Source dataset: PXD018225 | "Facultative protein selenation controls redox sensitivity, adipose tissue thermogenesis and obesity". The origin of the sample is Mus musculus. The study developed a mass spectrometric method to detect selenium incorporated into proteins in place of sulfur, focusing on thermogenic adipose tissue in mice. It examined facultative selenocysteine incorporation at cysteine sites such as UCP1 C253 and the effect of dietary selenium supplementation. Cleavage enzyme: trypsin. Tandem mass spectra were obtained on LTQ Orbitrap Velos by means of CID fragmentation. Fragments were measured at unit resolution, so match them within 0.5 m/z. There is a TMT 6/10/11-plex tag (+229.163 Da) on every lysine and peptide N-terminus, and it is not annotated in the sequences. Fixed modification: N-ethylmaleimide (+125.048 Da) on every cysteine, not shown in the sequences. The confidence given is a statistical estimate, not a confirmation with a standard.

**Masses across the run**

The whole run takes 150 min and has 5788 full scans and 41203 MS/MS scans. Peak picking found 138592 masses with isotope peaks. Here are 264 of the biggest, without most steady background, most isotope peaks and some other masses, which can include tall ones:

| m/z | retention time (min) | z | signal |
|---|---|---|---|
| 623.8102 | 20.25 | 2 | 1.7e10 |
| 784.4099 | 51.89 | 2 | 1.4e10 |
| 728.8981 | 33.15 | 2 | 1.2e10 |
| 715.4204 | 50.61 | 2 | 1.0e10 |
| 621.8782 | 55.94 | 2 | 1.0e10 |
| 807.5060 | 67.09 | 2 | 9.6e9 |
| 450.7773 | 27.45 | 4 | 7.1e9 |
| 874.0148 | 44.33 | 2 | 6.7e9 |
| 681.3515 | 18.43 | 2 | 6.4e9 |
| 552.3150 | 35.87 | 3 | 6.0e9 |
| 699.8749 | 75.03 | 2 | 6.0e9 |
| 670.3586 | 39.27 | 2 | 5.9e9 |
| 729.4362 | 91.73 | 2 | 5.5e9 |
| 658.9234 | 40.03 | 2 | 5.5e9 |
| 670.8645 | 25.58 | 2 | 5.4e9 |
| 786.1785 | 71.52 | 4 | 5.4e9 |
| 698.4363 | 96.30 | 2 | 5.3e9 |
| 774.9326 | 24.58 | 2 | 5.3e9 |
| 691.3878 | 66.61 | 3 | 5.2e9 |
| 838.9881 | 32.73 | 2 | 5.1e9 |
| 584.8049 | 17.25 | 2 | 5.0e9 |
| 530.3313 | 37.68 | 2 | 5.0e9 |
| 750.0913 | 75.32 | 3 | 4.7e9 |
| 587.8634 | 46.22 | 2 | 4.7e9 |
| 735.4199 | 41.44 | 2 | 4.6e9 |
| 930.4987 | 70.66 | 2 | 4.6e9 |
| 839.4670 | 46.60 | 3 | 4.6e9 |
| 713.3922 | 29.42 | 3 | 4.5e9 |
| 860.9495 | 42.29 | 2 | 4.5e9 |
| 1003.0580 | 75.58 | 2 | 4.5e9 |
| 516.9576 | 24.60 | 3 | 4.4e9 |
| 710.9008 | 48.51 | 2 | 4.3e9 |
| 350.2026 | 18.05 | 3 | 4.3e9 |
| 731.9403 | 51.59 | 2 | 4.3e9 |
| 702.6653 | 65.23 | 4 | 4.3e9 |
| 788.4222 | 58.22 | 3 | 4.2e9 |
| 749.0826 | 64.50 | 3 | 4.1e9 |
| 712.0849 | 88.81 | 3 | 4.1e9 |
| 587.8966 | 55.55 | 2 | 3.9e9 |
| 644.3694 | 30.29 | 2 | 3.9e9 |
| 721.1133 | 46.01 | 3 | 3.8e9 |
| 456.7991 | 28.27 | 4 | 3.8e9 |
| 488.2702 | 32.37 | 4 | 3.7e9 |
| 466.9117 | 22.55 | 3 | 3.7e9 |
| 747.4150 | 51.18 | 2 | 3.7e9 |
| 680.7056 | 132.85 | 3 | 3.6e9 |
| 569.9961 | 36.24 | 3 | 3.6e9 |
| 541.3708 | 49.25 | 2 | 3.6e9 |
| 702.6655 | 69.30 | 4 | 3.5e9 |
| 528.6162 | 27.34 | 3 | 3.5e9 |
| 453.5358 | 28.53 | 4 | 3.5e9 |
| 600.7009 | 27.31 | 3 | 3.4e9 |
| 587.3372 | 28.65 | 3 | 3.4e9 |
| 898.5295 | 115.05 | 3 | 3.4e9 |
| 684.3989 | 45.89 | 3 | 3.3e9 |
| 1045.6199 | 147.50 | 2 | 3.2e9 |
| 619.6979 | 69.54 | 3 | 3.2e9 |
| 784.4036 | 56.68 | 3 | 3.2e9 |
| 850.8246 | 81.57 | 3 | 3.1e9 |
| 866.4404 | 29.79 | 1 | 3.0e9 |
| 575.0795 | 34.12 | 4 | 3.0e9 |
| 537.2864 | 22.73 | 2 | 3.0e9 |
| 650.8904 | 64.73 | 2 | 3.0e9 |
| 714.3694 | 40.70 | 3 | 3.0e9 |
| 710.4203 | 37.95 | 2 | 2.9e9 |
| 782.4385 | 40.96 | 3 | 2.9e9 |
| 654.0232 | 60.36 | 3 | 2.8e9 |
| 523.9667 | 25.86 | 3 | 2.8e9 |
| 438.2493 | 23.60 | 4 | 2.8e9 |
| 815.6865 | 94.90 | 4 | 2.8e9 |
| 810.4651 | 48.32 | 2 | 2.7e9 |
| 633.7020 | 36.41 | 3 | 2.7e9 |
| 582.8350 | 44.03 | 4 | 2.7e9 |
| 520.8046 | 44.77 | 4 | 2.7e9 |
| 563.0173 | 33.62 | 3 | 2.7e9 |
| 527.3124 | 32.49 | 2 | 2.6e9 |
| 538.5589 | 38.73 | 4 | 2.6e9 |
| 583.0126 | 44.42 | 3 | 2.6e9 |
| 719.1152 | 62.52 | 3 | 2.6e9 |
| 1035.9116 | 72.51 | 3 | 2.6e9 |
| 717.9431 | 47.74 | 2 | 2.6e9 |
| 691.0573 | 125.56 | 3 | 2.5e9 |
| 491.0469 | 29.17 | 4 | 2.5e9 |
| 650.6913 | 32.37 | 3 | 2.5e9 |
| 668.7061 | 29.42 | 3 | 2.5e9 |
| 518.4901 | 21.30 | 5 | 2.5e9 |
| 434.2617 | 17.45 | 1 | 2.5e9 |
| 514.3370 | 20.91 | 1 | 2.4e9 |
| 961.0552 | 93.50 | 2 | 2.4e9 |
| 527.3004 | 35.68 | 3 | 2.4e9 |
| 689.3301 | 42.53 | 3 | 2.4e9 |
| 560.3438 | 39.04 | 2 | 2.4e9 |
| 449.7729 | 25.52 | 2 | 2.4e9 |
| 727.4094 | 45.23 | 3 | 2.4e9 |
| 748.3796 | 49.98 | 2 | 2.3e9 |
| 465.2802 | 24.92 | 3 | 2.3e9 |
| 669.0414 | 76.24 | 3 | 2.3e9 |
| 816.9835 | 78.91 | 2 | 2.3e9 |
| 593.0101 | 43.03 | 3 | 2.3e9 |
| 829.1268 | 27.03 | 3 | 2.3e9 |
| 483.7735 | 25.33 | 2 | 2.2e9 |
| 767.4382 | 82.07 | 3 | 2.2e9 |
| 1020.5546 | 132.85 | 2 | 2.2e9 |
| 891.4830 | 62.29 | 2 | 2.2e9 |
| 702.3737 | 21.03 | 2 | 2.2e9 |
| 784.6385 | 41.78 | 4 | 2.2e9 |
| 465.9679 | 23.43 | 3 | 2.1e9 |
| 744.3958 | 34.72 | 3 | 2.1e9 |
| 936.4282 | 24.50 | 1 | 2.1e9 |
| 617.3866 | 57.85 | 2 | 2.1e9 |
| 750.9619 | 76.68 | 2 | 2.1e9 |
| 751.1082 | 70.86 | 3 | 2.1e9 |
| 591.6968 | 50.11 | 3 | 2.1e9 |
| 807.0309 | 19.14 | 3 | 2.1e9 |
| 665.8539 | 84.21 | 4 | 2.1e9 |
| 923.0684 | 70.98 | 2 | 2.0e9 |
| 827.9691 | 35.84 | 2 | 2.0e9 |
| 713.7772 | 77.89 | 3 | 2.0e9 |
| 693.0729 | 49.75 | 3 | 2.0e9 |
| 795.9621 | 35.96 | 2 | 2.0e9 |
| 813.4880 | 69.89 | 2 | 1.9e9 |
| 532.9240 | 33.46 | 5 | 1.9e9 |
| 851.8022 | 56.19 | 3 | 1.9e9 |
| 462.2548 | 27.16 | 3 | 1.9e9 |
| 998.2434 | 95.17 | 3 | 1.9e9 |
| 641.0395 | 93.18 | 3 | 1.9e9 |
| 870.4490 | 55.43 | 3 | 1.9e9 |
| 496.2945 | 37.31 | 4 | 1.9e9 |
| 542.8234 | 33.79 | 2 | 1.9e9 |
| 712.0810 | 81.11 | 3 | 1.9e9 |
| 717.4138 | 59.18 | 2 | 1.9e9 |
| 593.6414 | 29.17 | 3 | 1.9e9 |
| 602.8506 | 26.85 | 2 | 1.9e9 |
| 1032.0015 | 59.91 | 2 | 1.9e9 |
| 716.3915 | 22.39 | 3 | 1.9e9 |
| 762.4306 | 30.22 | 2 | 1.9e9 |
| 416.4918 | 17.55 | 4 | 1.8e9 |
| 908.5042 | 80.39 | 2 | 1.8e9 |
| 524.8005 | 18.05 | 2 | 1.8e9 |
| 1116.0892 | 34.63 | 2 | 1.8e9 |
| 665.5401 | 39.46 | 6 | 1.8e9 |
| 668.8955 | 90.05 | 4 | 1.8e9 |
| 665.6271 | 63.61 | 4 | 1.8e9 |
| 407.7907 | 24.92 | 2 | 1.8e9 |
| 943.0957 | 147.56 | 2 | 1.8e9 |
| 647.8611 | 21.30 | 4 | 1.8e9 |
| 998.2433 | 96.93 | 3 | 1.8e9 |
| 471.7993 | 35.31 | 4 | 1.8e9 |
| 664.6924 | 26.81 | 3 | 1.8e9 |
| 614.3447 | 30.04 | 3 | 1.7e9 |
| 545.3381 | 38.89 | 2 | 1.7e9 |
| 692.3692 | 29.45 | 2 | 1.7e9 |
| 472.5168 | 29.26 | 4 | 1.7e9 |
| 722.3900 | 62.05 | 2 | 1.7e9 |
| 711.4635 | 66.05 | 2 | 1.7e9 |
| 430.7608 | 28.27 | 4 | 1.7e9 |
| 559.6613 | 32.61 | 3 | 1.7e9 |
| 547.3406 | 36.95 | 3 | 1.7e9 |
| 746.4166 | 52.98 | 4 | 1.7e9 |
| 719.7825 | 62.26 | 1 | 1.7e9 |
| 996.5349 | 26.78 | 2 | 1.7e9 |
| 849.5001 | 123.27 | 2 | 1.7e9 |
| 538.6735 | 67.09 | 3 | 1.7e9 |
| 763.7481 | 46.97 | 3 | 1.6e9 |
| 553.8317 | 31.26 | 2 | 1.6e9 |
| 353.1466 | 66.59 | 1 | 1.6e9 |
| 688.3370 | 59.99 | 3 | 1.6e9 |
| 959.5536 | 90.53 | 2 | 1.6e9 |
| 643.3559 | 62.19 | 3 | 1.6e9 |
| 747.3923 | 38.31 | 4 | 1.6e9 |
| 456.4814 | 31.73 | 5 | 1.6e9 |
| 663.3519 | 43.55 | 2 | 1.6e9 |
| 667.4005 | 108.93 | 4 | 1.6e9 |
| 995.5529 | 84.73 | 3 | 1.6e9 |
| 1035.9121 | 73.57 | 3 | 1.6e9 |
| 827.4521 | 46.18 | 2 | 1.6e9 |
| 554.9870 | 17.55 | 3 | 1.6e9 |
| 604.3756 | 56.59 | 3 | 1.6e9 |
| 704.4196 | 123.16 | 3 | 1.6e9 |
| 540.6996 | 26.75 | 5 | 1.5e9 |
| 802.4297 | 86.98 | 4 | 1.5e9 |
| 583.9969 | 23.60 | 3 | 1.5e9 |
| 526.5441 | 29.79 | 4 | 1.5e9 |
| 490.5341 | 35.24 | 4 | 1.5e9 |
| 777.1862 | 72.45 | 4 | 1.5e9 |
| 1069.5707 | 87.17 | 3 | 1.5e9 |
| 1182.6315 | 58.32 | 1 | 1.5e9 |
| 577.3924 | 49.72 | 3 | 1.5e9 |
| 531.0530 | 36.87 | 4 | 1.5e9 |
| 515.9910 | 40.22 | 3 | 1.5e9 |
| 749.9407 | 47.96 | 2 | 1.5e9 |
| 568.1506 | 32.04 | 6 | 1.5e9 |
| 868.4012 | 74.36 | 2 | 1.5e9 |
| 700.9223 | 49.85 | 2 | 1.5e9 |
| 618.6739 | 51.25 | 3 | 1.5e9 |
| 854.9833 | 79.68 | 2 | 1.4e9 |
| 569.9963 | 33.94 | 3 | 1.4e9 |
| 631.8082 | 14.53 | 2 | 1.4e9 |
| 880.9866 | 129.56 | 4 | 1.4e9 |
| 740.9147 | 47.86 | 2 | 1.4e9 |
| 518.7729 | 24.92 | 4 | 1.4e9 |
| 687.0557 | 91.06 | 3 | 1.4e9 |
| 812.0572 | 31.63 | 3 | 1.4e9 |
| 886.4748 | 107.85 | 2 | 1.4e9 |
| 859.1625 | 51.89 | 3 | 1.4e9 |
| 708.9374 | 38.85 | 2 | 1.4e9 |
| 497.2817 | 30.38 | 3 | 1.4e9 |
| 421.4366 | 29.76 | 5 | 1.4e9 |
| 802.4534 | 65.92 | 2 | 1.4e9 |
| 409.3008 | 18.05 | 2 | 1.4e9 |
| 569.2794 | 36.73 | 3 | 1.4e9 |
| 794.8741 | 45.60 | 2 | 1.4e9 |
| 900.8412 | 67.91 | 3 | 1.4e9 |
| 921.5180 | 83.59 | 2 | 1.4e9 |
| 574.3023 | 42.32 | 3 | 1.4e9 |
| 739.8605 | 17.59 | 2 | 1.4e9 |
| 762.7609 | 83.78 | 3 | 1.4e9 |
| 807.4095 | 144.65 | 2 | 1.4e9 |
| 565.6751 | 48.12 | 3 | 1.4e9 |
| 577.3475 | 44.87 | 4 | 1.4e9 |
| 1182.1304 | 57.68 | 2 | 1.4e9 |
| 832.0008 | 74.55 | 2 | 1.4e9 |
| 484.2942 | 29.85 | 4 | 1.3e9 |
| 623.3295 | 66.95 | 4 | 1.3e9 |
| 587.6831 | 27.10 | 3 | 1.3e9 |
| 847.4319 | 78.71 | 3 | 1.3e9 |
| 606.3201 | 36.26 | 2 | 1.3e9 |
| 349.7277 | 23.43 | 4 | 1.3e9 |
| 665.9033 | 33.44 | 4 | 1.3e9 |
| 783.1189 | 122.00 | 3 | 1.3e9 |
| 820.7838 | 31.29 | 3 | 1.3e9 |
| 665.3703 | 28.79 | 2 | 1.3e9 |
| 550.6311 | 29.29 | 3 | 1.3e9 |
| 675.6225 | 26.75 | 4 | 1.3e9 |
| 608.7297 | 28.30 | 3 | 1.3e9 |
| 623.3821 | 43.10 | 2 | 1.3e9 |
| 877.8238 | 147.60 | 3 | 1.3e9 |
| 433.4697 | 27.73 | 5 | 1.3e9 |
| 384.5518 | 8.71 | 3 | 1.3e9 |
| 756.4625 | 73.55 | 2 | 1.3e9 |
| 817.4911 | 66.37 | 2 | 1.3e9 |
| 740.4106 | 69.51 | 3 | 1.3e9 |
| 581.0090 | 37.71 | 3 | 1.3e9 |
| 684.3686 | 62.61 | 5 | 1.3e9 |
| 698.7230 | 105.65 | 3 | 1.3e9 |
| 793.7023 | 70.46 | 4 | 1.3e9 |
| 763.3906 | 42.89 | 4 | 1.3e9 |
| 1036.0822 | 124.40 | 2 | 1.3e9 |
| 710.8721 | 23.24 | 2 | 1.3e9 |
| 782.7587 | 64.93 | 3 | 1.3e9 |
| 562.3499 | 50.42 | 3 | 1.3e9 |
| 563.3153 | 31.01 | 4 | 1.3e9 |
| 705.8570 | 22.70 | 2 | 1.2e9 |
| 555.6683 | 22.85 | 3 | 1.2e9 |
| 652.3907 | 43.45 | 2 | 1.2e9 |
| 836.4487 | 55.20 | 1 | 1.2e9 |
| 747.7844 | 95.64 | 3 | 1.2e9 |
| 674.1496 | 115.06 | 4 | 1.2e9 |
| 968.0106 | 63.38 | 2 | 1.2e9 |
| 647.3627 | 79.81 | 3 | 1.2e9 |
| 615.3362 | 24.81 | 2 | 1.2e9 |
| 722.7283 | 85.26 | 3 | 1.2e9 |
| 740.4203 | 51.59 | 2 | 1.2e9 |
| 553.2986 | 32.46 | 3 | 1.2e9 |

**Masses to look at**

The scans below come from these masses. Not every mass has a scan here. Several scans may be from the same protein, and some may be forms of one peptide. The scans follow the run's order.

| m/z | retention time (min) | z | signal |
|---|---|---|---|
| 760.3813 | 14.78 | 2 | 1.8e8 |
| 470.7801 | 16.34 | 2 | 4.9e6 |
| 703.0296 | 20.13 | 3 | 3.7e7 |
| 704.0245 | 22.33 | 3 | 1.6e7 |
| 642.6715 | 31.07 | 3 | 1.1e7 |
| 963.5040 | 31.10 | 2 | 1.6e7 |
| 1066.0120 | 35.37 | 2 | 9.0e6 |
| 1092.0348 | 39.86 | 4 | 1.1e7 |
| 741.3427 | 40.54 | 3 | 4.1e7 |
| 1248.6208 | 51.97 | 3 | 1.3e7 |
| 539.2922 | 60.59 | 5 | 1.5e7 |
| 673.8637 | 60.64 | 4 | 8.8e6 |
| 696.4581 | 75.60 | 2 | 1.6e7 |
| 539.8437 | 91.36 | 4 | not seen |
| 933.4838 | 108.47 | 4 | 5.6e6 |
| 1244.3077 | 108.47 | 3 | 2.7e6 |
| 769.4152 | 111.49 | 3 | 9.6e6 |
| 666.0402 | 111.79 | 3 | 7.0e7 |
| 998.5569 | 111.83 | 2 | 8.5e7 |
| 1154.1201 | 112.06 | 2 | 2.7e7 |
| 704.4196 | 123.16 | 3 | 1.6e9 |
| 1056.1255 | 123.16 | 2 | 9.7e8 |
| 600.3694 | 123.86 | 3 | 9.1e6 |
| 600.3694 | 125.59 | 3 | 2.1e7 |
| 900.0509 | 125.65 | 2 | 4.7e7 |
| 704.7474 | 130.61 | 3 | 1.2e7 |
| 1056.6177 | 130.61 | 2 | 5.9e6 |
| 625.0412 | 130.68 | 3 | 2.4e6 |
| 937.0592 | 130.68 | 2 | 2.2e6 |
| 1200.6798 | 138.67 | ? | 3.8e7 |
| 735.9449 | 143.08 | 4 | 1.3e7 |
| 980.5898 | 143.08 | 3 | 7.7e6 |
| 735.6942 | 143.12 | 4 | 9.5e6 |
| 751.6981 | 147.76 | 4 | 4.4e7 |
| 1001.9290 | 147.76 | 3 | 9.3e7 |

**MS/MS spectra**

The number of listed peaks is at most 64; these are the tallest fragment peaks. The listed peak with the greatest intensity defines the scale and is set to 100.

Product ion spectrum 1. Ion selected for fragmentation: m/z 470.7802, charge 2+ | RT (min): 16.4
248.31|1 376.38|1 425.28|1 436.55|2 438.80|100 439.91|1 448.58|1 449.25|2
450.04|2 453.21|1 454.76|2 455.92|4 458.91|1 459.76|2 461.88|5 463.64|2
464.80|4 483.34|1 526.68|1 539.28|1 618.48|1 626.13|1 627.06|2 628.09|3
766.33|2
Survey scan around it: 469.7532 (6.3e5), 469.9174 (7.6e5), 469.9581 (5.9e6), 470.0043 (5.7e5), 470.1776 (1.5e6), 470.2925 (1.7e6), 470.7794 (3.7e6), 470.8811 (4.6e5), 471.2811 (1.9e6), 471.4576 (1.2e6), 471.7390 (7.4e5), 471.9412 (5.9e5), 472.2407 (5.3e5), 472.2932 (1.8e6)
What each peak is: nothing assigned
First choice: unknown

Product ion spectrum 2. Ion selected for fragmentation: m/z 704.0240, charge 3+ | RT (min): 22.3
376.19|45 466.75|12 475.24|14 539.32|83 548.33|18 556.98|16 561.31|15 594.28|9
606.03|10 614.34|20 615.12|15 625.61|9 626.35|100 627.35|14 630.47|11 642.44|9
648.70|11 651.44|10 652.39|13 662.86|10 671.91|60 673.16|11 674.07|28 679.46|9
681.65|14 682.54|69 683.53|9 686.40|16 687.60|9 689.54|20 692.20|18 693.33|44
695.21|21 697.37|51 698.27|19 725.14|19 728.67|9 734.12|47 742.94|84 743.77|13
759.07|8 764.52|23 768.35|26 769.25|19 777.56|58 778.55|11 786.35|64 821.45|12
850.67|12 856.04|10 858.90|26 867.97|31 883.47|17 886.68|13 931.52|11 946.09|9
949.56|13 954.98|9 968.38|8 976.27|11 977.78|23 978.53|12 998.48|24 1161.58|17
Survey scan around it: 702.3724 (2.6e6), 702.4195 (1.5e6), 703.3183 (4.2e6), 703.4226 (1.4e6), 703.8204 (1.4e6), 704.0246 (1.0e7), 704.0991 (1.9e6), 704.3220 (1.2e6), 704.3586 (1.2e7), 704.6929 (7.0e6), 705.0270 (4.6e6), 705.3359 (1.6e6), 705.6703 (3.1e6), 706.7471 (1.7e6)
What each peak is:
376.19  y1
475.24  b7 2+
539.32  y2
556.98  b8 2+
594.28  b3
614.34  b9 2+
626.35  y3
627.35  y3 13C
671.91  b10 2+
674.07  y10 2+
693.33  b4
697.37  y4
698.27  y4 13C
742.94  b12 2+
759.07  y12 2+
768.35  y5
777.56  b13-H2O 2+
786.35  b13 2+
821.45  b6
858.90  b14-H2O 2+
867.97  b14 2+
883.47  y6
949.56  b7
998.48  y7
1161.58  y8
First choice: NSYVAGQYDDAASYK (0.99)
Source protein: Glucose-6-phosphate 1-dehydrogenase X (G6pdx, Q00612)

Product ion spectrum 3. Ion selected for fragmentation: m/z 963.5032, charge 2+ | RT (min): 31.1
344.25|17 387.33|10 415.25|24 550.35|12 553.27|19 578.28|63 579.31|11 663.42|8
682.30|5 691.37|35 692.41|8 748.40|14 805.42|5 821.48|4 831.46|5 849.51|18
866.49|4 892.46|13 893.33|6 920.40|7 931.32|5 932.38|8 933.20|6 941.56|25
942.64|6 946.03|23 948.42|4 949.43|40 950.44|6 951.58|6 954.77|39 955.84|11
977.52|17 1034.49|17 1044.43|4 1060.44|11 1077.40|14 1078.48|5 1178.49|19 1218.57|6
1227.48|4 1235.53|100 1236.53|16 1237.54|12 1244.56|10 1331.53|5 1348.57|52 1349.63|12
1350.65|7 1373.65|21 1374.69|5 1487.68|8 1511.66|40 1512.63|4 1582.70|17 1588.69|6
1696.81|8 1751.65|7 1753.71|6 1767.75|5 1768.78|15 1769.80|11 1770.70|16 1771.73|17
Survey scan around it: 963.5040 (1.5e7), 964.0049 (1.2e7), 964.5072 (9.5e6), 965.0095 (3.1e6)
What each peak is:
344.25  b1
387.33  a2
415.25  b2
550.35  a3
553.27  y4
578.28  b3
579.31  b3 13C
663.42  a4
682.30  y5
691.37  b4
692.41  b4 13C
748.40  b5
821.48  a6
831.46  b6-H2O
849.51  b6
892.46  y7
893.33  y7 13C
931.32  y8-H2O
932.38  y8-NH3
933.20  y8-NH3 13C
949.43  y8
950.44  y8 13C
954.77  prec-H2O 2+
977.52  b7
1034.49  b8
1060.44  y9-NH3
1077.40  y9
1078.48  y9 13C
1178.49  y10
1218.57  y11-NH3
1227.48  b10-NH3
1235.53  y11
1236.53  y11 13C
1244.56  b10
1331.53  y12-NH3
1348.57  y12
1349.63  y12 13C
1373.65  b11
1374.69  b11 13C
1487.68  b12
1511.66  y13
1512.63  y13 13C
1582.70  y14
1588.69  b13
First choice: NAYIGTQGPLENTYR (0.99)
Source protein: Tyrosine-protein phosphatase non-receptor type 9 (Ptpn9, O35239)

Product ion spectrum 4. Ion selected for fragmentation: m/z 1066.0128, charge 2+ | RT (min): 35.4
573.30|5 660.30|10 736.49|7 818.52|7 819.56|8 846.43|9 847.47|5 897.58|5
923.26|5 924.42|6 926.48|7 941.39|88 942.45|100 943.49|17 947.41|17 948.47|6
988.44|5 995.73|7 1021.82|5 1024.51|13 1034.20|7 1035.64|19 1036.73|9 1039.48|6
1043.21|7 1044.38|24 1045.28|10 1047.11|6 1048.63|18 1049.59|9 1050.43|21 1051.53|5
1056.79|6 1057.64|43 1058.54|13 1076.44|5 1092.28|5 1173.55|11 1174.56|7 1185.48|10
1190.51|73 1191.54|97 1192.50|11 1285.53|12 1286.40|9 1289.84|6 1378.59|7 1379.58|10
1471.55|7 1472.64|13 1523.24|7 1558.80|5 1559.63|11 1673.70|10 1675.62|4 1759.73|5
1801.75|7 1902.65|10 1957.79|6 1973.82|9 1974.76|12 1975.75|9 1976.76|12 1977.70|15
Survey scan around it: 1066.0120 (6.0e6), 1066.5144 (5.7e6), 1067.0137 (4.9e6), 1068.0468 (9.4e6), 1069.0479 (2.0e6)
What each peak is:
573.30  b3
660.30  b4
818.52  a5
846.43  b5
847.47  b5 13C
923.26  y8-H2O
924.42  y8-NH3
941.39  y8
947.41  b6
948.47  b6 13C
1039.48  y9-NH3
1173.55  b8-NH3
1174.56  b8-NH3 13C
1190.51  b8
1285.53  y11
1286.40  y11 13C
1378.59  b10
1471.55  y12
1675.62  b13-NH3
First choice: TQNSWTQDGMNSLTYR (0.90)
Source protein: Beta-1,4-galactosyltransferase 3 (B4galt3, Q91YY2)

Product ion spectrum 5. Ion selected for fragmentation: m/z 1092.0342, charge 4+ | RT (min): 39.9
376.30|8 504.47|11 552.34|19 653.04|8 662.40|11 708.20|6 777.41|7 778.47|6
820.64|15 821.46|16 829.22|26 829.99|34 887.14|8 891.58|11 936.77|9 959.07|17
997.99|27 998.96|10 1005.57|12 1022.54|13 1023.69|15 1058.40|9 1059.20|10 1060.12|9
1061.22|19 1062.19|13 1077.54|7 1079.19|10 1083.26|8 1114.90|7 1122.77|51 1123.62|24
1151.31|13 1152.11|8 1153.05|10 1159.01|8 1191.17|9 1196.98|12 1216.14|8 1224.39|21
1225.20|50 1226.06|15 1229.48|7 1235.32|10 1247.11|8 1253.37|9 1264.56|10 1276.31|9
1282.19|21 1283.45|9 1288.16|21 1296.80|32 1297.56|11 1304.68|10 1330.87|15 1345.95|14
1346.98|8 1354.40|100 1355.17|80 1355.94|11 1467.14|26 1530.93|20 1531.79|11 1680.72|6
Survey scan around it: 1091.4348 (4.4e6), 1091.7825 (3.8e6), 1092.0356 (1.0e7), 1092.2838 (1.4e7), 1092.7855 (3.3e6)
What each peak is:
376.30  y1
504.47  y2
552.34  b6 2+
653.04  y9 2+
662.40  y4
777.41  y5
887.14  y13 2+
891.58  y6
936.77  b13 2+
959.07  y15 2+
1005.57  y7
1022.54  b15 2+
1058.40  b16 2+ or y8-H2O
1061.22  y17 2+
1122.77  b17 2+
1151.31  b18 2+
1247.11  y21 2+
1253.37  b20 2+
1296.80  b21 2+
1304.68  y9
1354.40  b22 2+
1467.14  b24 2+
1530.93  b25 2+
1680.72  b27 2+
First choice: TSLSQKPLNNNSEGDAEGFGSDPQQCANNDSAQK via the M+1 peak (0.80)
Source protein: Inactive tyrosine-protein kinase PEAK1 (Peak1, Q69Z38), if the peptide is right

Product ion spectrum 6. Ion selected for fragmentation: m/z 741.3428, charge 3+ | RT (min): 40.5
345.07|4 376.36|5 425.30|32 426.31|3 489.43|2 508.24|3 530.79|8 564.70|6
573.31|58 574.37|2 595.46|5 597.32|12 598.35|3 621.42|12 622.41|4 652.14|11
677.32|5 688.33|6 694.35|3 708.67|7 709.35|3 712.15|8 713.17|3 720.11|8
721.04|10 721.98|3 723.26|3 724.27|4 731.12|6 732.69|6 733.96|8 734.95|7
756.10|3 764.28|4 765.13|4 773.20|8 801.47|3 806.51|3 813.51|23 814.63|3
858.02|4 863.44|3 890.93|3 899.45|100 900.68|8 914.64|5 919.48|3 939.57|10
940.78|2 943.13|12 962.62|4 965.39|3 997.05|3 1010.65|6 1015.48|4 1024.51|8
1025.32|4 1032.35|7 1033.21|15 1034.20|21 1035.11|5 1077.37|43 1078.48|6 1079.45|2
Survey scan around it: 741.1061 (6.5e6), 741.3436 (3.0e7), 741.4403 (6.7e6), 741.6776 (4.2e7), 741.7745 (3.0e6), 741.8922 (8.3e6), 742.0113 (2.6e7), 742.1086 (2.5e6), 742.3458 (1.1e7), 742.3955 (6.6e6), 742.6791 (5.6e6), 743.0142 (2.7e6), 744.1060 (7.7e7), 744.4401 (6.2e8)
What each peak is:
345.07  b1
425.30  y3
426.31  y3 13C
508.24  b2
573.31  y9 2+
597.32  y5
598.35  y5 13C
621.42  b3
622.41  b3 13C
712.15  y6
713.17  y6 13C
801.47  y12 2+
813.51  b10 2+
858.02  y13 2+
899.45  b12 2+
939.57  y14 2+
943.13  b13 2+
1024.51  b14 2+
1077.37  b6
1078.48  b6 13C
First choice: DYLLCDYNRDGDSYR (0.99)
Source protein: F-actin-capping protein subunit beta (Capzb, P47757)

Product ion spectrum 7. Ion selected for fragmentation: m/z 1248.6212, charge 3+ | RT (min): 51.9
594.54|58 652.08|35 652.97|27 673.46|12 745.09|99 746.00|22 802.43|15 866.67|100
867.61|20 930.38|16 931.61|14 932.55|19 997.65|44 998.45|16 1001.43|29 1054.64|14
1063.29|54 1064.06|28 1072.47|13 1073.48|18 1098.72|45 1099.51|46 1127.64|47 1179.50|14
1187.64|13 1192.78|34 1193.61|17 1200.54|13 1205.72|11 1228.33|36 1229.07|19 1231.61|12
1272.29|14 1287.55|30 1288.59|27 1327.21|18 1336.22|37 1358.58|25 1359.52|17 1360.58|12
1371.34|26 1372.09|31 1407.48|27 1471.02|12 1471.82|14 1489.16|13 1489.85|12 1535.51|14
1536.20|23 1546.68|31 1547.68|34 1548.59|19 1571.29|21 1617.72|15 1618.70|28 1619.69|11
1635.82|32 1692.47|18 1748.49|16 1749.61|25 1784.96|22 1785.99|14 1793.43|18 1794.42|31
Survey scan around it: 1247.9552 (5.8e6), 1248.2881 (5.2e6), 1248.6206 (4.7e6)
What each peak is:
594.54  b4 2+
652.08  b5 2+
673.46  y6
745.09  b7 2+
802.43  y7
866.67  b9 2+
930.38  y8
997.65  b11 2+
1001.43  y9
1063.29  b12 2+
1072.47  y10
1098.72  b13 2+
1187.64  b4
1192.78  b15 2+
1228.33  b16 2+
1327.21  b18-H2O 2+ or y25-H2O 2+
1336.22  y25 2+ or b18 2+
1372.09  b19 2+
1407.48  b20 2+
1536.20  b22 2+
1547.68  y15
1548.59  y15 13C
1571.29  b23 2+
1618.70  y16
1619.69  y16 13C
1635.82  b24 2+
1692.47  b25 2+
1749.61  y17 or b26 2+
1784.96  b27 2+
First choice: KKQDDADQDMMMAGMASQ[+0.9840]AAQEAELNAR via the M+1 peak (0.30); alternatively KKQ[+0.9840]DDADQDMMMAGMASQAAQEAELNAR via the M+1 peak (0.25); alternatively KKQDDADQDMMMAGMASQAAQEAELNAR via the M+2 peak (0.20); alternatively KKQDDADQ[+0.9840]DMMMAGMASQAAQEAELNAR via the M+1 peak (0.10)
Source protein: Laminin subunit gamma-1 (Lamc1, F8VQJ3)

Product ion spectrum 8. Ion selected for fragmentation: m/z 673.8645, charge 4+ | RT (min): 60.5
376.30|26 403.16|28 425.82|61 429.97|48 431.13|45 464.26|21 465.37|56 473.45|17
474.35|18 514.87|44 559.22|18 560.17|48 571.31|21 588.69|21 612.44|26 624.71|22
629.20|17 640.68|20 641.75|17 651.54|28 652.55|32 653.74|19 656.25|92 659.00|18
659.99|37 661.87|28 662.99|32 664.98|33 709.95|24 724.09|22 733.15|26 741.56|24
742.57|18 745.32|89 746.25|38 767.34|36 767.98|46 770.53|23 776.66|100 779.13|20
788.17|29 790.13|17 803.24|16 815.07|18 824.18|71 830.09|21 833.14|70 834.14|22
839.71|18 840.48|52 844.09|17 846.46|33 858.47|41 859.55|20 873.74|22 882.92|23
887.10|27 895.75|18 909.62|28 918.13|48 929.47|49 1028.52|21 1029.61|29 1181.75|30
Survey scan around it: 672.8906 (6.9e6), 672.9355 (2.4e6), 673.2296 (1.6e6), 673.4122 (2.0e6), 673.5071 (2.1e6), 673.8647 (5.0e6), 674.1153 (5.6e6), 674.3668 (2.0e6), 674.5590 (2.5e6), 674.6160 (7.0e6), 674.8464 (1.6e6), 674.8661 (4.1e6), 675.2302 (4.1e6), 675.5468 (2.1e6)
What each peak is:
425.82  y6 2+
559.22  b3
612.44  y16 3+
733.15  y12 2+
745.32  b5
746.25  b5 13C
776.66  y13 2+
788.17  y21 3+ or b20 3+
833.14  y14 2+
840.48  b6-H2O or b21 3+
858.47  b6
859.55  b6 13C
882.92  y15 2+
918.13  y16 2+
929.47  b7
1028.52  b8
1181.75  y21 2+ or b20 2+
First choice: TVEDAIAVLSVAEEADRHPERR (0.99)
Source protein: Coiled-coil domain-containing protein 124 (Ccdc124, Q9D8X2)

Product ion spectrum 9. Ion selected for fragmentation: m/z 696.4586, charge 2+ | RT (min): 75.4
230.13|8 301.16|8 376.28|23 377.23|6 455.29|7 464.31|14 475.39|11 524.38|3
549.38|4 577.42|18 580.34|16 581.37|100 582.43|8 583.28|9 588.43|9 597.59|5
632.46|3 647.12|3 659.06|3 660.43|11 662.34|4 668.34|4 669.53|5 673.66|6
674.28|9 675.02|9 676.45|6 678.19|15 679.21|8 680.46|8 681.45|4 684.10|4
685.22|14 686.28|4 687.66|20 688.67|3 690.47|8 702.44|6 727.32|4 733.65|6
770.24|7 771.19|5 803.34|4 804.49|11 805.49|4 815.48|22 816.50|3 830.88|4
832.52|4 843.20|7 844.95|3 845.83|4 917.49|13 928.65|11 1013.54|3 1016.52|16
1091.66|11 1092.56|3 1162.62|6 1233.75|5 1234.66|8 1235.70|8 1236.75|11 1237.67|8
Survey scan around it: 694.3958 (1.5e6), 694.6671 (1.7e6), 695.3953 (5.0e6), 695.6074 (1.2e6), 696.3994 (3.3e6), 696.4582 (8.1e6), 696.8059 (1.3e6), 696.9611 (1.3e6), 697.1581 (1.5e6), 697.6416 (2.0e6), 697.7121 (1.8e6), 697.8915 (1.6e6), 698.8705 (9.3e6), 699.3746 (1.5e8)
What each peak is:
301.16  b1
376.28  y1
377.23  y1 13C
464.31  b2
475.39  y2
549.38  a3
577.42  b3
588.43  y3
687.66  prec-H2O 2+
690.47  b4
702.44  y4
804.49  b5
805.49  b5 13C
815.48  y5
816.50  y5 13C
917.49  b6
928.65  y6
1016.52  b7
1091.66  y7
1092.56  y7 13C
First choice: AYILNLVK (0.99)
Source protein: T-complex protein 1 subunit delta (Cct4, P80315)

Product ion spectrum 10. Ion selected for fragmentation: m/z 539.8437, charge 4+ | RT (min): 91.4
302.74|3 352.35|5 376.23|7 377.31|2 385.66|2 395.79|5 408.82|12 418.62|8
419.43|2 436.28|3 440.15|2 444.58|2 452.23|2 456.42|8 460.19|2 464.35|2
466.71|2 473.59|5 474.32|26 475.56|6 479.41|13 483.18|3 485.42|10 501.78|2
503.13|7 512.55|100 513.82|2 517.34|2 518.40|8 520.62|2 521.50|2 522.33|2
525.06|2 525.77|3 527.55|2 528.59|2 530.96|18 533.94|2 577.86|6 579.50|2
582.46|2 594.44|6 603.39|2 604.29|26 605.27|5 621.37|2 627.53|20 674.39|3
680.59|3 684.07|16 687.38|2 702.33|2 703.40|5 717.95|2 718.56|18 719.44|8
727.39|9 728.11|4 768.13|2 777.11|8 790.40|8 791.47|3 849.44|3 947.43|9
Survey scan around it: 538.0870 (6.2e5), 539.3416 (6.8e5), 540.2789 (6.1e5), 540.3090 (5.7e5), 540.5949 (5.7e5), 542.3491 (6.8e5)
What each peak is:
376.23  y1
377.31  y1 13C
577.86  b6 2+
604.29  y2
605.27  y2 13C
627.53  b7 2+
684.07  b8 2+
703.40  y3
718.56  b9-H2O 2+
727.39  b9 2+
777.11  b10 2+
790.40  y4
791.47  y4 13C
First choice: KLININVLSVCK (0.99)
Source protein: Very-long-chain 3-oxoacyl-CoA reductase (Hsd17b12, O70503)

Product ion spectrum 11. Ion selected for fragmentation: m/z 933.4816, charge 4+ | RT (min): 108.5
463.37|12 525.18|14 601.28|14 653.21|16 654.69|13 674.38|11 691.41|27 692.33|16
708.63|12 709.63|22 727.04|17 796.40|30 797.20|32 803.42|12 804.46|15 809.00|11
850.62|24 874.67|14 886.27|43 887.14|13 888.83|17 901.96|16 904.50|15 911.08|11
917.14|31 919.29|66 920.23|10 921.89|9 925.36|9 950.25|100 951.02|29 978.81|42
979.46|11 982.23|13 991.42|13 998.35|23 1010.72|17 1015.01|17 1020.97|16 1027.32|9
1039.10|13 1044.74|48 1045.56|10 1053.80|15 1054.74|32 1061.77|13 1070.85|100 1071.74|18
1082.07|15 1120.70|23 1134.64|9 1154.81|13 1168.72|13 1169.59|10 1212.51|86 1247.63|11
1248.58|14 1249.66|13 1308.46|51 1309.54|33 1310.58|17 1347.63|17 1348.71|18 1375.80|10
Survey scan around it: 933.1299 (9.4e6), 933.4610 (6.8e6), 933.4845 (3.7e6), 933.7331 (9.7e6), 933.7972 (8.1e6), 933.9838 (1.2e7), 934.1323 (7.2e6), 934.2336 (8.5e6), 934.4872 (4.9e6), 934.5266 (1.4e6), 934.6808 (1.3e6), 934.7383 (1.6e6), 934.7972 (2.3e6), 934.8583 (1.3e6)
What each peak is:
601.28  y4
709.63  b10 2+
796.40  y13 2+
850.62  b14 2+
886.27  y7 or b15 2+
917.14  y16 2+
950.25  b16 2+
978.81  b17 2+
1027.32  b18 2+
1061.77  b19-H2O 2+
1070.85  b19 2+
1134.64  b8-H2O
1154.81  b21 2+
1212.51  b22 2+
1308.46  y10
1309.54  y10 13C
First choice: LENLLLVQHQPGGAAQGPSPADPCPTLACPTR (0.90)
Source protein: Inactive tyrosine-protein kinase PEAK1 (Peak1, Q69Z38)

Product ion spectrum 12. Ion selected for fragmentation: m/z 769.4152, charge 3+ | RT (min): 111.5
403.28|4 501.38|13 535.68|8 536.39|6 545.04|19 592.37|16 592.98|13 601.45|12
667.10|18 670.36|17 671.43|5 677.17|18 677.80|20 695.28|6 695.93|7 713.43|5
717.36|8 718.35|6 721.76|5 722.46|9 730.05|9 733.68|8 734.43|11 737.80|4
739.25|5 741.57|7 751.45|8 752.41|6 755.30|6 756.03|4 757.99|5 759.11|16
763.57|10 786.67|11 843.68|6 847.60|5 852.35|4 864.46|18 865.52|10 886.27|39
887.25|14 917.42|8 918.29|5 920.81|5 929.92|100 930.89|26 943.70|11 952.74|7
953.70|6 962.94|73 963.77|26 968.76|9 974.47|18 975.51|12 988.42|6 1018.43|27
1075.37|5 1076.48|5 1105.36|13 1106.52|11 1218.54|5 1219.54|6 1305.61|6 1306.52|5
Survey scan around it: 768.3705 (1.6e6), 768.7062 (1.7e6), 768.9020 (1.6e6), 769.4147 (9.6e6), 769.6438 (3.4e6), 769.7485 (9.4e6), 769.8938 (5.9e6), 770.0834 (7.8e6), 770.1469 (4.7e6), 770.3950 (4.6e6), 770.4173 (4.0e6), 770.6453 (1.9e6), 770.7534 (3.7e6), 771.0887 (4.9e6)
What each peak is:
403.28  y3
501.38  b7 2+
592.37  b9-H2O 2+
667.10  b10 2+
695.28  b11 2+
717.36  y6
721.76  y13 2+
730.05  b12-H2O 2+
751.45  b5
763.57  prec-H2O 3+
786.67  b13-H2O 2+
852.35  b14 2+
864.46  b6
865.52  b6 13C
917.42  y8
918.29  y8 13C
943.70  b16-H2O 2+
952.74  b16 2+
974.47  y9
975.51  y9 13C
988.42  y18 2+
1018.43  b17 2+
1105.36  y10
1106.52  y10 13C
1218.54  y11
1305.61  y12
1306.52  y12 13C
First choice: TTGYVIHSLMGSINSIMPR (0.99)
Source protein: Very-long-chain 3-oxoacyl-CoA reductase (Hsd17b12, O70503)

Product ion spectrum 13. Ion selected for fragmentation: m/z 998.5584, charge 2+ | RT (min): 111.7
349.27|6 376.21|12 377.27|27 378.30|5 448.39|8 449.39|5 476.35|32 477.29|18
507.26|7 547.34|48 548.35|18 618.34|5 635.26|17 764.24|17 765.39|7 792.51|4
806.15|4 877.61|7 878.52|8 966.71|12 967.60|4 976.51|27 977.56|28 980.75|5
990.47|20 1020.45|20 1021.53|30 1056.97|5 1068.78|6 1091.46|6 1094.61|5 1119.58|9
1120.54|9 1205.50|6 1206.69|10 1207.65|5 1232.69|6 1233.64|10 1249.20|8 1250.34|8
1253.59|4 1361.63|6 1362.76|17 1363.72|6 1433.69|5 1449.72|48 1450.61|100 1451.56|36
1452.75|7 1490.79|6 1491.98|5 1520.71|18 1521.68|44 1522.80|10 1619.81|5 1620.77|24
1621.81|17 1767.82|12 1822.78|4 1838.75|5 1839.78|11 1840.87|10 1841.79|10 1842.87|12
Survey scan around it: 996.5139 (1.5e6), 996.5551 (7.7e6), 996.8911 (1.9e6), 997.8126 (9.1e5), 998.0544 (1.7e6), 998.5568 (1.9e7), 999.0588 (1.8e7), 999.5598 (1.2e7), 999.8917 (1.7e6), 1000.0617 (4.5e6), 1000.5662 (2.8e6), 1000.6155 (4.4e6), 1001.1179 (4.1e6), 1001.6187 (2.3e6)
What each peak is:
349.27  a1
376.21  y1
377.27  b1
378.30  b1 13C
448.39  a2
476.35  b2
507.26  y2
547.34  b3
548.35  b3 13C
618.34  y3-NH3
635.26  y3
764.24  y4
765.39  y4 13C
976.51  y6
990.47  prec-NH3 2+
1020.45  b7
1119.58  b8
1205.50  y8
1232.69  b9
1361.63  b10
1449.72  y10
1520.71  y11
1619.81  y12
1620.77  b12
1621.81  b12 13C
First choice: FVAPFNDVIEQMK (0.99)
Source protein: BRCA1-associated protein (Brap, Q99MP8)

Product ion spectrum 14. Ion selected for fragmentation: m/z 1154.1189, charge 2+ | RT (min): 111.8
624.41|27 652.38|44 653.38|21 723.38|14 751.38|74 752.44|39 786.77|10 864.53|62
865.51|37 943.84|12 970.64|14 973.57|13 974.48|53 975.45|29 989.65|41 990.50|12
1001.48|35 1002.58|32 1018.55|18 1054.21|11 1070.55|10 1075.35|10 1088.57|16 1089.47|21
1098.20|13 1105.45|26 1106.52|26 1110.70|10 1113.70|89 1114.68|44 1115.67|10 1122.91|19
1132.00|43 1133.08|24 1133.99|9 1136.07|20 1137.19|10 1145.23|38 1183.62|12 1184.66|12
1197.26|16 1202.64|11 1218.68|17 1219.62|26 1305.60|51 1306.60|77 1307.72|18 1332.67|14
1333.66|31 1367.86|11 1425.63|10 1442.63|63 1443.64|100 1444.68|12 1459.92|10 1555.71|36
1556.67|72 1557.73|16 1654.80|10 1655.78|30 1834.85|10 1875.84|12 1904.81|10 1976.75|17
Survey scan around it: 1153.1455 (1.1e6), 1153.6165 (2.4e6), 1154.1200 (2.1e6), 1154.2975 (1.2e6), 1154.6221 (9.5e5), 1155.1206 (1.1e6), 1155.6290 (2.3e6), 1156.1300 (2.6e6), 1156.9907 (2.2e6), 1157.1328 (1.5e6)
What each peak is:
652.38  b4
723.38  a5
751.38  b5
752.44  b5 13C
864.53  b6
865.51  b6 13C
973.57  a7
974.48  y9
975.45  y9 13C
1001.48  b7
1070.55  b8-H2O
1088.57  b8
1105.45  y10
1183.62  b9-H2O
1218.68  y11
1305.60  y12
1332.67  b10
1425.63  y13-NH3
1442.63  y13
1555.71  y14
1654.80  y15
First choice: TTGYVIHSLMGSINSIMPR via the M+1 peak (0.65); alternatively TTGYVIHSLMGSIN[+0.9840]SIMPR (0.25)
Source protein: Very-long-chain 3-oxoacyl-CoA reductase (Hsd17b12, O70503)

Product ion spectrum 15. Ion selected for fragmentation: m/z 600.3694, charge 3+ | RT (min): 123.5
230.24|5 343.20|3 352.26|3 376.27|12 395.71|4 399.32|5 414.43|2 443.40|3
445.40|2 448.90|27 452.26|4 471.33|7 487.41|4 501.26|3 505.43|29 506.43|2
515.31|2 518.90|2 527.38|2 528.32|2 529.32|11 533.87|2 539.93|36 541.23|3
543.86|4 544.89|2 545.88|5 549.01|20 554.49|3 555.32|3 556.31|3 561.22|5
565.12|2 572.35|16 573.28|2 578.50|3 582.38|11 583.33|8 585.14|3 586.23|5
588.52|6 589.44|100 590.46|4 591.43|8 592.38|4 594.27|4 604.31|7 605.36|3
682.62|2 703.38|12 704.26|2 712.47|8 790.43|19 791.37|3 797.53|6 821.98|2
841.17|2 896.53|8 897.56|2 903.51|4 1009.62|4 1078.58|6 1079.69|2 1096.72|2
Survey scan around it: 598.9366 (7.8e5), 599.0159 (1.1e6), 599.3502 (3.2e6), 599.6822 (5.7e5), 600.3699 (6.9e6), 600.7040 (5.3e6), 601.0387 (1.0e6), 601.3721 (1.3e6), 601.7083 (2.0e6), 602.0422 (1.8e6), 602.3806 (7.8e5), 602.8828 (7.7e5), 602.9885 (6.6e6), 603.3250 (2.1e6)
Relative to scan 10, the neutral mass is about 357.26 Da lighter. Recurring here: that scan's y1, y2, y3 and y4. Shifted by that mass, divided by the ion's charge: that scan's b6 2+ to 399.32 (b5 2+ here), b7 2+ to 448.90 (b6 2+ here), b8 2+ to 505.43 (b7 2+ here), b9 2+ to 549.01 (b8 2+ here).
What each peak is:
343.20  b1
376.27  y1
395.71  y4 2+
399.32  b5 2+
448.90  b6 2+
452.26  y5 2+
505.43  b7 2+
539.93  b8-H2O 2+
549.01  b8 2+
589.44  b9-H2O 2+
604.31  y2
605.36  y2 13C
703.38  y3
704.26  y3 13C
712.47  b10 2+
790.43  y4
791.37  y4 13C
797.53  b5
896.53  b6
897.56  b6 13C
903.51  y5
1009.62  b7
1096.72  b8
First choice: LININVLSVCK (0.99)
Source protein: Very-long-chain 3-oxoacyl-CoA reductase (Hsd17b12, O70503)

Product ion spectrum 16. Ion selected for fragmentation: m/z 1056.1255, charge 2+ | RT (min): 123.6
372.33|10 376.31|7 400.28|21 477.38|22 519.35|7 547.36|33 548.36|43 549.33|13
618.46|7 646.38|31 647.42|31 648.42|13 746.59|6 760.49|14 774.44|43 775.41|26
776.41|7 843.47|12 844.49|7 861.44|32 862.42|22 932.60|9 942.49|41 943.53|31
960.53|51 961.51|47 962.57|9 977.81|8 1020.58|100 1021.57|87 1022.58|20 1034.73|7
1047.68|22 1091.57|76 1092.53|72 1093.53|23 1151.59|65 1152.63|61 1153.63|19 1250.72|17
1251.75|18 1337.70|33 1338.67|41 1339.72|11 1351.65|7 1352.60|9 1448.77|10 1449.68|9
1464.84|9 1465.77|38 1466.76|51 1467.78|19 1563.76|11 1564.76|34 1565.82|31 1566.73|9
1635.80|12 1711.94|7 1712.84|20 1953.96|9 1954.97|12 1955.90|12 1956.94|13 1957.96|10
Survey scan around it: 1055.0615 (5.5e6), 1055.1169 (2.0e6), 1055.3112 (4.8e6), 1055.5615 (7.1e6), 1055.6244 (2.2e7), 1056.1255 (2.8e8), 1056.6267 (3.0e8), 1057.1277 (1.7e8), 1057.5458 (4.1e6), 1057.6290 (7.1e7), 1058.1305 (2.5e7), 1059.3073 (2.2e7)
What each peak is:
372.33  a2
376.31  y1
400.28  b2
477.38  y2
519.35  a3
547.36  b3
548.36  y3
549.33  y3 13C
618.46  a4
646.38  b4
647.42  y4
648.42  y4 13C
746.59  a5
760.49  y5
774.44  b5
775.41  b5 13C
843.47  b6-H2O
861.44  b6
862.42  b6 13C
942.49  b7-H2O
943.53  b7-H2O 13C
960.53  b7
1020.58  y7
1091.57  b8
1151.59  y8
1250.72  y9
1337.70  y10
1351.65  b10
1448.77  y11-NH3
1449.68  y11-NH3 13C
1464.84  b11
1465.77  y11
1563.76  b12
1564.76  y12
1565.82  y12 13C
1711.94  y13
First choice: GIFVQSVMPYLVATK (0.99)
Source protein: Very-long-chain 3-oxoacyl-CoA reductase (Hsd17b12, O70503)

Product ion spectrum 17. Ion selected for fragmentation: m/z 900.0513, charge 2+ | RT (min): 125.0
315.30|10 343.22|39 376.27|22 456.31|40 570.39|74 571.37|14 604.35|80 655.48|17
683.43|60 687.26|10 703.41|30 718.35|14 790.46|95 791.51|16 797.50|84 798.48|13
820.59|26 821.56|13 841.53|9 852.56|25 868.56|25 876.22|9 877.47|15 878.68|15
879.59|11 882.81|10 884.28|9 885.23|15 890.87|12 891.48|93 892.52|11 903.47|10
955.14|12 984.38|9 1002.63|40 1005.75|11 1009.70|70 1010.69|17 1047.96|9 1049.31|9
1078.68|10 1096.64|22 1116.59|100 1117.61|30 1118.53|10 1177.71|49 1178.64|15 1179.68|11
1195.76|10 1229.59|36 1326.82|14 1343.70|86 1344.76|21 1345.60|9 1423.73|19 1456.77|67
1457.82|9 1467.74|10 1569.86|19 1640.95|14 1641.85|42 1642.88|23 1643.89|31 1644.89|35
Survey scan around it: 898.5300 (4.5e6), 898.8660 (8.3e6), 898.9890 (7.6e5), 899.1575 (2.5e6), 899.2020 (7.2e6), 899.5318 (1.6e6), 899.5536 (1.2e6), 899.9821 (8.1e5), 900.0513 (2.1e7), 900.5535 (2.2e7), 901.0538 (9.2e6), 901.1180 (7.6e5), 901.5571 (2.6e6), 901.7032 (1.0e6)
The same neutral mass as scan 15, at another charge, but 2 min later. Shared peaks include that scan's b5, b7, b8, y1, y2, y3, y4 and y5.
What each peak is:
315.30  a1
343.22  b1
376.27  y1
456.31  b2
570.39  b3
571.37  b3 13C
604.35  y2
655.48  a4
683.43  b4
703.41  y3
790.46  y4
791.51  y4 13C
797.50  b5
798.48  b5 13C
868.56  a6
890.87  prec-H2O 2+
903.47  y5
1002.63  y6
1009.70  b7
1010.69  b7 13C
1078.68  b8-H2O
1096.64  b8
1116.59  y7
1117.61  y7 13C
1177.71  b9-H2O
1178.64  b9-H2O 13C
1195.76  b9
1229.59  y8
1326.82  y9-NH3
1343.70  y9
1344.76  y9 13C
1423.73  b10
1456.77  y10
1457.82  y10 13C
First choice: LININVLSVCK (0.99)
Source protein: Very-long-chain 3-oxoacyl-CoA reductase (Hsd17b12, O70503)

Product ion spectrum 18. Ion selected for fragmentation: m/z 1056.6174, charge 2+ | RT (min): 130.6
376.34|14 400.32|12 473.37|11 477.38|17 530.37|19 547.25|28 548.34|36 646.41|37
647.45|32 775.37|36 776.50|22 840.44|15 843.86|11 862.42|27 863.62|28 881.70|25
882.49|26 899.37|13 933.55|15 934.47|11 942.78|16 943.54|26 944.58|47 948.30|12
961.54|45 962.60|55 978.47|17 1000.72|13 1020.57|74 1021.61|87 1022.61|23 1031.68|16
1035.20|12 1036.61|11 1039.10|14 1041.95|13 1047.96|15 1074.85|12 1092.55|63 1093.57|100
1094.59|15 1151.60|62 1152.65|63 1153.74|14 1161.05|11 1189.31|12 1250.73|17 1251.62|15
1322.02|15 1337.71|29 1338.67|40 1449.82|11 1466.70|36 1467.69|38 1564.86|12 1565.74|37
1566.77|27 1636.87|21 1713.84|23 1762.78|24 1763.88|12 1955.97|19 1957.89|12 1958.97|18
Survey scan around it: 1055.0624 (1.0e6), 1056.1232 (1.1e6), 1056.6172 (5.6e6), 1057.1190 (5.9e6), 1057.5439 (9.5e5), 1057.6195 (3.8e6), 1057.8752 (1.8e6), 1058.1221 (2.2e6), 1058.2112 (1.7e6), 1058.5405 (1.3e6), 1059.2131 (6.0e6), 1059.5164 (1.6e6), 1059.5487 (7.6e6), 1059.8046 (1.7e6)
Relative to scan 16, this peptide measures about 0.98 Da heavier. Recurring here: scan 16's b4, y1, y2, y3, y7, y8, y9 and y10.
What each peak is:
376.34  y1
400.32  b2
477.38  y2
530.37  y3-H2O
547.25  b3
548.34  y3
646.41  b4
775.37  b5
776.50  b5 13C
862.42  b6
943.54  b7-H2O
961.54  b7
1020.57  y7
1092.55  b8
1151.60  y8
1250.73  y9
1251.62  y9 13C
1337.71  y10
1449.82  y11-NH3
1466.70  y11
1467.69  y11 13C
1564.86  b12
1565.74  y12
1566.77  y12 13C
First choice: GIFVQ[+0.9840]SVMPYLVATK (0.99)
Source protein: Very-long-chain 3-oxoacyl-CoA reductase (Hsd17b12, O70503)

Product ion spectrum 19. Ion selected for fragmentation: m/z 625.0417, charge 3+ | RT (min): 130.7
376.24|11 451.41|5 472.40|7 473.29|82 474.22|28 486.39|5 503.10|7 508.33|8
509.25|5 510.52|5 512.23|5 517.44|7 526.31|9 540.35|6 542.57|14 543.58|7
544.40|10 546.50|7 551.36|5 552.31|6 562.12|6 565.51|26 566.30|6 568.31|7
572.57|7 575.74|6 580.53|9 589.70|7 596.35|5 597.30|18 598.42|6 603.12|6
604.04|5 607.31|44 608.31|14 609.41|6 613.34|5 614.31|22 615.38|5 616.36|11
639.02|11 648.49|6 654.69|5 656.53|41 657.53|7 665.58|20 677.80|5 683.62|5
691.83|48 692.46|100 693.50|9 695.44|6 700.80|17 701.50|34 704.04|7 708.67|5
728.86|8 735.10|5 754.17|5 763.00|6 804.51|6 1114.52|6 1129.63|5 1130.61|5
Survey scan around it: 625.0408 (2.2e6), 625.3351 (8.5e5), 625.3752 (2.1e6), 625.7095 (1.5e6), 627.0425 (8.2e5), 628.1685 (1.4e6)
What each peak is:
376.24  y1
473.29  y2
474.22  y2 13C
526.31  y3-H2O
544.40  y3
565.51  b7 2+
614.31  y4-NH3
615.38  y4-NH3 13C
656.53  b9-H2O 2+
665.58  b9 2+
691.83  b10-H2O 2+
700.80  b10 2+
1129.63  b7
First choice: IGLIQFCLSAPK (0.99)
Source protein: T-complex protein 1 subunit delta (Cct4, P80315)

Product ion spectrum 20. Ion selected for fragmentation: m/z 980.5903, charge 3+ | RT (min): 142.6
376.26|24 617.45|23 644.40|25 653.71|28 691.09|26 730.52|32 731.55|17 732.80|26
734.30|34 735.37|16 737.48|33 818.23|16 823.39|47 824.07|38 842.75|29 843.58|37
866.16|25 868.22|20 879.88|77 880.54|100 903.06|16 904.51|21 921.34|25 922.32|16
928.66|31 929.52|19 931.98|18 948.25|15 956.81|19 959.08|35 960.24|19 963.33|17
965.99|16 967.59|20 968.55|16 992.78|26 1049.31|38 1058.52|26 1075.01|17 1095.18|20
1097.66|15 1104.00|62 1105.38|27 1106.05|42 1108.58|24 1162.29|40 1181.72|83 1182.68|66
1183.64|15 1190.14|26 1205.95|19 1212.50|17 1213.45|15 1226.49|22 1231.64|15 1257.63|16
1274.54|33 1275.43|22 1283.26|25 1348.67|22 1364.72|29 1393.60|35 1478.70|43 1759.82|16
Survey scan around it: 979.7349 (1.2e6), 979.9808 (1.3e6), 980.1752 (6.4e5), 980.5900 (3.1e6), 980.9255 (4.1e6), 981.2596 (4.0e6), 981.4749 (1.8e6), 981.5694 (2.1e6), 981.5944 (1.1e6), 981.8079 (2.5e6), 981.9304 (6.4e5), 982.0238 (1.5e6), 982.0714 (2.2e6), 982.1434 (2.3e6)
What each peak is:
376.26  y1
617.45  y3
653.71  b7 2+
730.52  y4
731.55  y4 13C
734.30  b4
735.37  b4 13C
818.23  y12 2+
823.39  b10 2+
843.58  y5
879.88  b11 2+
928.66  b12 2+
956.81  y6
992.78  b13 2+
1049.31  b14 2+
1104.00  y15 2+
1106.05  b15 2+
1162.29  b16 2+
1181.72  y8
1182.68  y8 13C
1226.49  b17 2+
1274.54  y18 2+
First choice: YPEDKITPENLPQILLQLK (0.99)
Source protein: Matrin-3 (Matr3, Q8K310)

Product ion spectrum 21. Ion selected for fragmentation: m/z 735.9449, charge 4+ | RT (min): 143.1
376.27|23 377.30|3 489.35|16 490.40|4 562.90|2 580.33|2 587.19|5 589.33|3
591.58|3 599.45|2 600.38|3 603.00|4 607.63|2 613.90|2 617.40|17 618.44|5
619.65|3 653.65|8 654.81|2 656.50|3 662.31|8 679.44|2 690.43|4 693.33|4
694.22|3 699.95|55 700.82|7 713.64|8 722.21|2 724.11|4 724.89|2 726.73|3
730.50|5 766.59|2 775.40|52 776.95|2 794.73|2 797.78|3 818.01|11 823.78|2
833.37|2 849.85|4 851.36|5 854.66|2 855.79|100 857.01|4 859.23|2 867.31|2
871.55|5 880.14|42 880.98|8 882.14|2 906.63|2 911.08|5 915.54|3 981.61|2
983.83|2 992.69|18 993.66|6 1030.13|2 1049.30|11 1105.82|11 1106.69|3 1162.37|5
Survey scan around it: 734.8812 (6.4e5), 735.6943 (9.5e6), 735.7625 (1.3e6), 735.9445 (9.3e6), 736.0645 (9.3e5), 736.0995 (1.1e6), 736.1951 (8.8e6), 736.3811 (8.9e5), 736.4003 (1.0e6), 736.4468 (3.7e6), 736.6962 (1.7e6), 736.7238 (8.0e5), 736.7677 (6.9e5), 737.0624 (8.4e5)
What each peak is:
376.27  y1
377.30  y1 13C
489.35  y2
599.45  y3-H2O
600.38  y3-NH3
617.40  y3
618.44  y3 13C
653.65  b7 2+
713.64  y4-NH3
730.50  y4
766.59  b9 2+
818.01  y12 2+
880.14  b11 2+
992.69  b13 2+
1049.30  b14 2+
1105.82  b15 2+
1162.37  b16 2+
First choice: YPEDKITPENLPQILLQLK via the M+1 peak (0.99)
Source protein: Matrin-3 (Matr3, Q8K310)

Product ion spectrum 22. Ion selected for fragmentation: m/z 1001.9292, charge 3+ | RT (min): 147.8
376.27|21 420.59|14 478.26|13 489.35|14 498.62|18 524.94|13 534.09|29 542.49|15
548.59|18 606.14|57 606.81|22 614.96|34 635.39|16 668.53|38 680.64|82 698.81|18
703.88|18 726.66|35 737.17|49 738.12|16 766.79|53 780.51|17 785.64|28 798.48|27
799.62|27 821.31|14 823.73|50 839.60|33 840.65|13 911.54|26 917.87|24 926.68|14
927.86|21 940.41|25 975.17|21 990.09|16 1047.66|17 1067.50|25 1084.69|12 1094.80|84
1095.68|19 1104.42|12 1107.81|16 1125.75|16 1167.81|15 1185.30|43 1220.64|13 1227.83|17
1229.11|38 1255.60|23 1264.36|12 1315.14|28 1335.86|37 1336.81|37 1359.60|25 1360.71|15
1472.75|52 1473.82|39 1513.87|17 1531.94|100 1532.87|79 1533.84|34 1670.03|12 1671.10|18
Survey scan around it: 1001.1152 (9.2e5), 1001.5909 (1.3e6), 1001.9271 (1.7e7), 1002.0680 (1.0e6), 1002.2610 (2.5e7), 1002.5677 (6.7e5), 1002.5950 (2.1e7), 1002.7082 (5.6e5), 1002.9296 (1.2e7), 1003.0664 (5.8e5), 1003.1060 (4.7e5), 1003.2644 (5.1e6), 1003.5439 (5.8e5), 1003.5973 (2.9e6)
What each peak is:
376.27  y1
614.96  b11 2+
635.39  y4
668.53  y10 2+
680.64  b12 2+
737.17  b13 2+
766.79  y12 2+
780.51  y5-H2O
785.64  b14 2+
798.48  y5
839.60  b6
840.65  b6 13C
911.54  y6
926.68  b7
940.41  b17 2+
1084.69  b9
1094.80  b20-H2O 2+
1125.75  y8
1185.30  b21 2+
1229.11  b22 2+
1264.36  b23 2+
1315.14  b24 2+
1335.86  y10
1336.81  y10 13C
1359.60  y24 2+
1472.75  b13
1473.82  b13 13C
1531.94  y12
1532.87  y12 13C
First choice: GVILNISSASGMLPVPLLTIYSATK (0.99)
Source protein: Very-long-chain 3-oxoacyl-CoA reductase (Hsd17b12, O70503)

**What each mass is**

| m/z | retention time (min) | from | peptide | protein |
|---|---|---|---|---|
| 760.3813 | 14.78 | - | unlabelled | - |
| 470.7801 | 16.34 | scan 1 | unlabelled | - |
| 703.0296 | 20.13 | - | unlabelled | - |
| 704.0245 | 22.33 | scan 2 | NSYVAGQYDDAASYK | G6pdx |
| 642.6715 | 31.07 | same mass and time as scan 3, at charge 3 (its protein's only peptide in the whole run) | NAYIGTQGPLENTYR | Ptpn9 (rests on one peptide) |
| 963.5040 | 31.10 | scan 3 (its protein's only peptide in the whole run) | NAYIGTQGPLENTYR | Ptpn9 (rests on one peptide) |
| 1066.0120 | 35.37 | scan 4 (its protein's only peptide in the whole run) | TQNSWTQDGMNSLTYR | B4galt3 (rests on one peptide) |
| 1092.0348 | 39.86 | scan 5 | TSLSQKPLNNNSEGDAEGFGSDPQQCANNDSAQK via the M+1 peak (uncertain) | Peak1, if the peptide is right |
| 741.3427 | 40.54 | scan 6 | DYLLCDYNRDGDSYR | Capzb |
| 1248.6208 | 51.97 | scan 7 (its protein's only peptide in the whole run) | KKQDDADQDMMMAGMASQ[+0.9840]AAQEAELNAR via the M+1 peak (uncertain) | Lamc1 (rests on one peptide) |
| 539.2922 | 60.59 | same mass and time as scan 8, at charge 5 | TVEDAIAVLSVAEEADRHPERR | Ccdc124 |
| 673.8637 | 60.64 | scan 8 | TVEDAIAVLSVAEEADRHPERR | Ccdc124 |
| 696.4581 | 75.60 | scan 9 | AYILNLVK | Cct4 |
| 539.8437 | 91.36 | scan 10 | KLININVLSVCK | Hsd17b12 |
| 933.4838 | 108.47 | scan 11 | LENLLLVQHQPGGAAQGPSPADPCPTLACPTR | Peak1 |
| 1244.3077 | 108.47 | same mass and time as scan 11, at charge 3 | LENLLLVQHQPGGAAQGPSPADPCPTLACPTR | Peak1 |
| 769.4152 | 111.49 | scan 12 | TTGYVIHSLMGSINSIMPR | Hsd17b12 |
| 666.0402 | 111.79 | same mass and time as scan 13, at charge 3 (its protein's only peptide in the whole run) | FVAPFNDVIEQMK | Brap (rests on one peptide) |
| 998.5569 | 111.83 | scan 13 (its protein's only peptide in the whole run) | FVAPFNDVIEQMK | Brap (rests on one peptide) |
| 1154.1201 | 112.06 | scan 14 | TTGYVIHSLMGSINSIMPR via the M+1 peak (uncertain) | Hsd17b12 |
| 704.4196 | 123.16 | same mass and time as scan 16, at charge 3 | GIFVQSVMPYLVATK | Hsd17b12 |
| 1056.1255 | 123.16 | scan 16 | GIFVQSVMPYLVATK | Hsd17b12 |
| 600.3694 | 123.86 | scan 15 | LININVLSVCK | Hsd17b12 |
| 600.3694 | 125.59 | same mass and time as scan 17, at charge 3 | LININVLSVCK | Hsd17b12 |
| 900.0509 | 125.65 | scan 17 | LININVLSVCK | Hsd17b12 |
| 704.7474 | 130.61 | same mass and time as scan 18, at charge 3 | GIFVQ[+0.9840]SVMPYLVATK | Hsd17b12 |
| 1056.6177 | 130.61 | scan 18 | GIFVQ[+0.9840]SVMPYLVATK | Hsd17b12 |
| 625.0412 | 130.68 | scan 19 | IGLIQFCLSAPK | Cct4 |
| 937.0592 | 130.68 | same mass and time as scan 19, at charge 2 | IGLIQFCLSAPK | Cct4 |
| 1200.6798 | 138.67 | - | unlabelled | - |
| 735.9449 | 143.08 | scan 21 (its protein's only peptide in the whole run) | YPEDKITPENLPQILLQLK via the M+1 peak | Matr3 (rests on one peptide) |
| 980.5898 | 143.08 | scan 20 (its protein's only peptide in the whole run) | YPEDKITPENLPQILLQLK | Matr3 (rests on one peptide) |
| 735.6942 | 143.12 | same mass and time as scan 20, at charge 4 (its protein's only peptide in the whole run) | YPEDKITPENLPQILLQLK | Matr3 (rests on one peptide) |
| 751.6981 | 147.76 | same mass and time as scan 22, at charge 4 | GVILNISSASGMLPVPLLTIYSATK | Hsd17b12 |
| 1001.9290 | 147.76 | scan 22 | GVILNISSASGMLPVPLLTIYSATK | Hsd17b12 |

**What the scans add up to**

- Scans 9 and 19: 2 peptides of T-complex protein 1 subunit delta (Cct4, P80315). These scans cover residues 246-257 and 281-288 of its 539 residues.
- Scans 10, 12, 14, 15, 16, 17, 18 and 22: 5 peptides of Very-long-chain 3-oxoacyl-CoA reductase (Hsd17b12, O70503). These scans cover residues 156-167, 182-206, 224-238 and 269-287 of its 312 residues.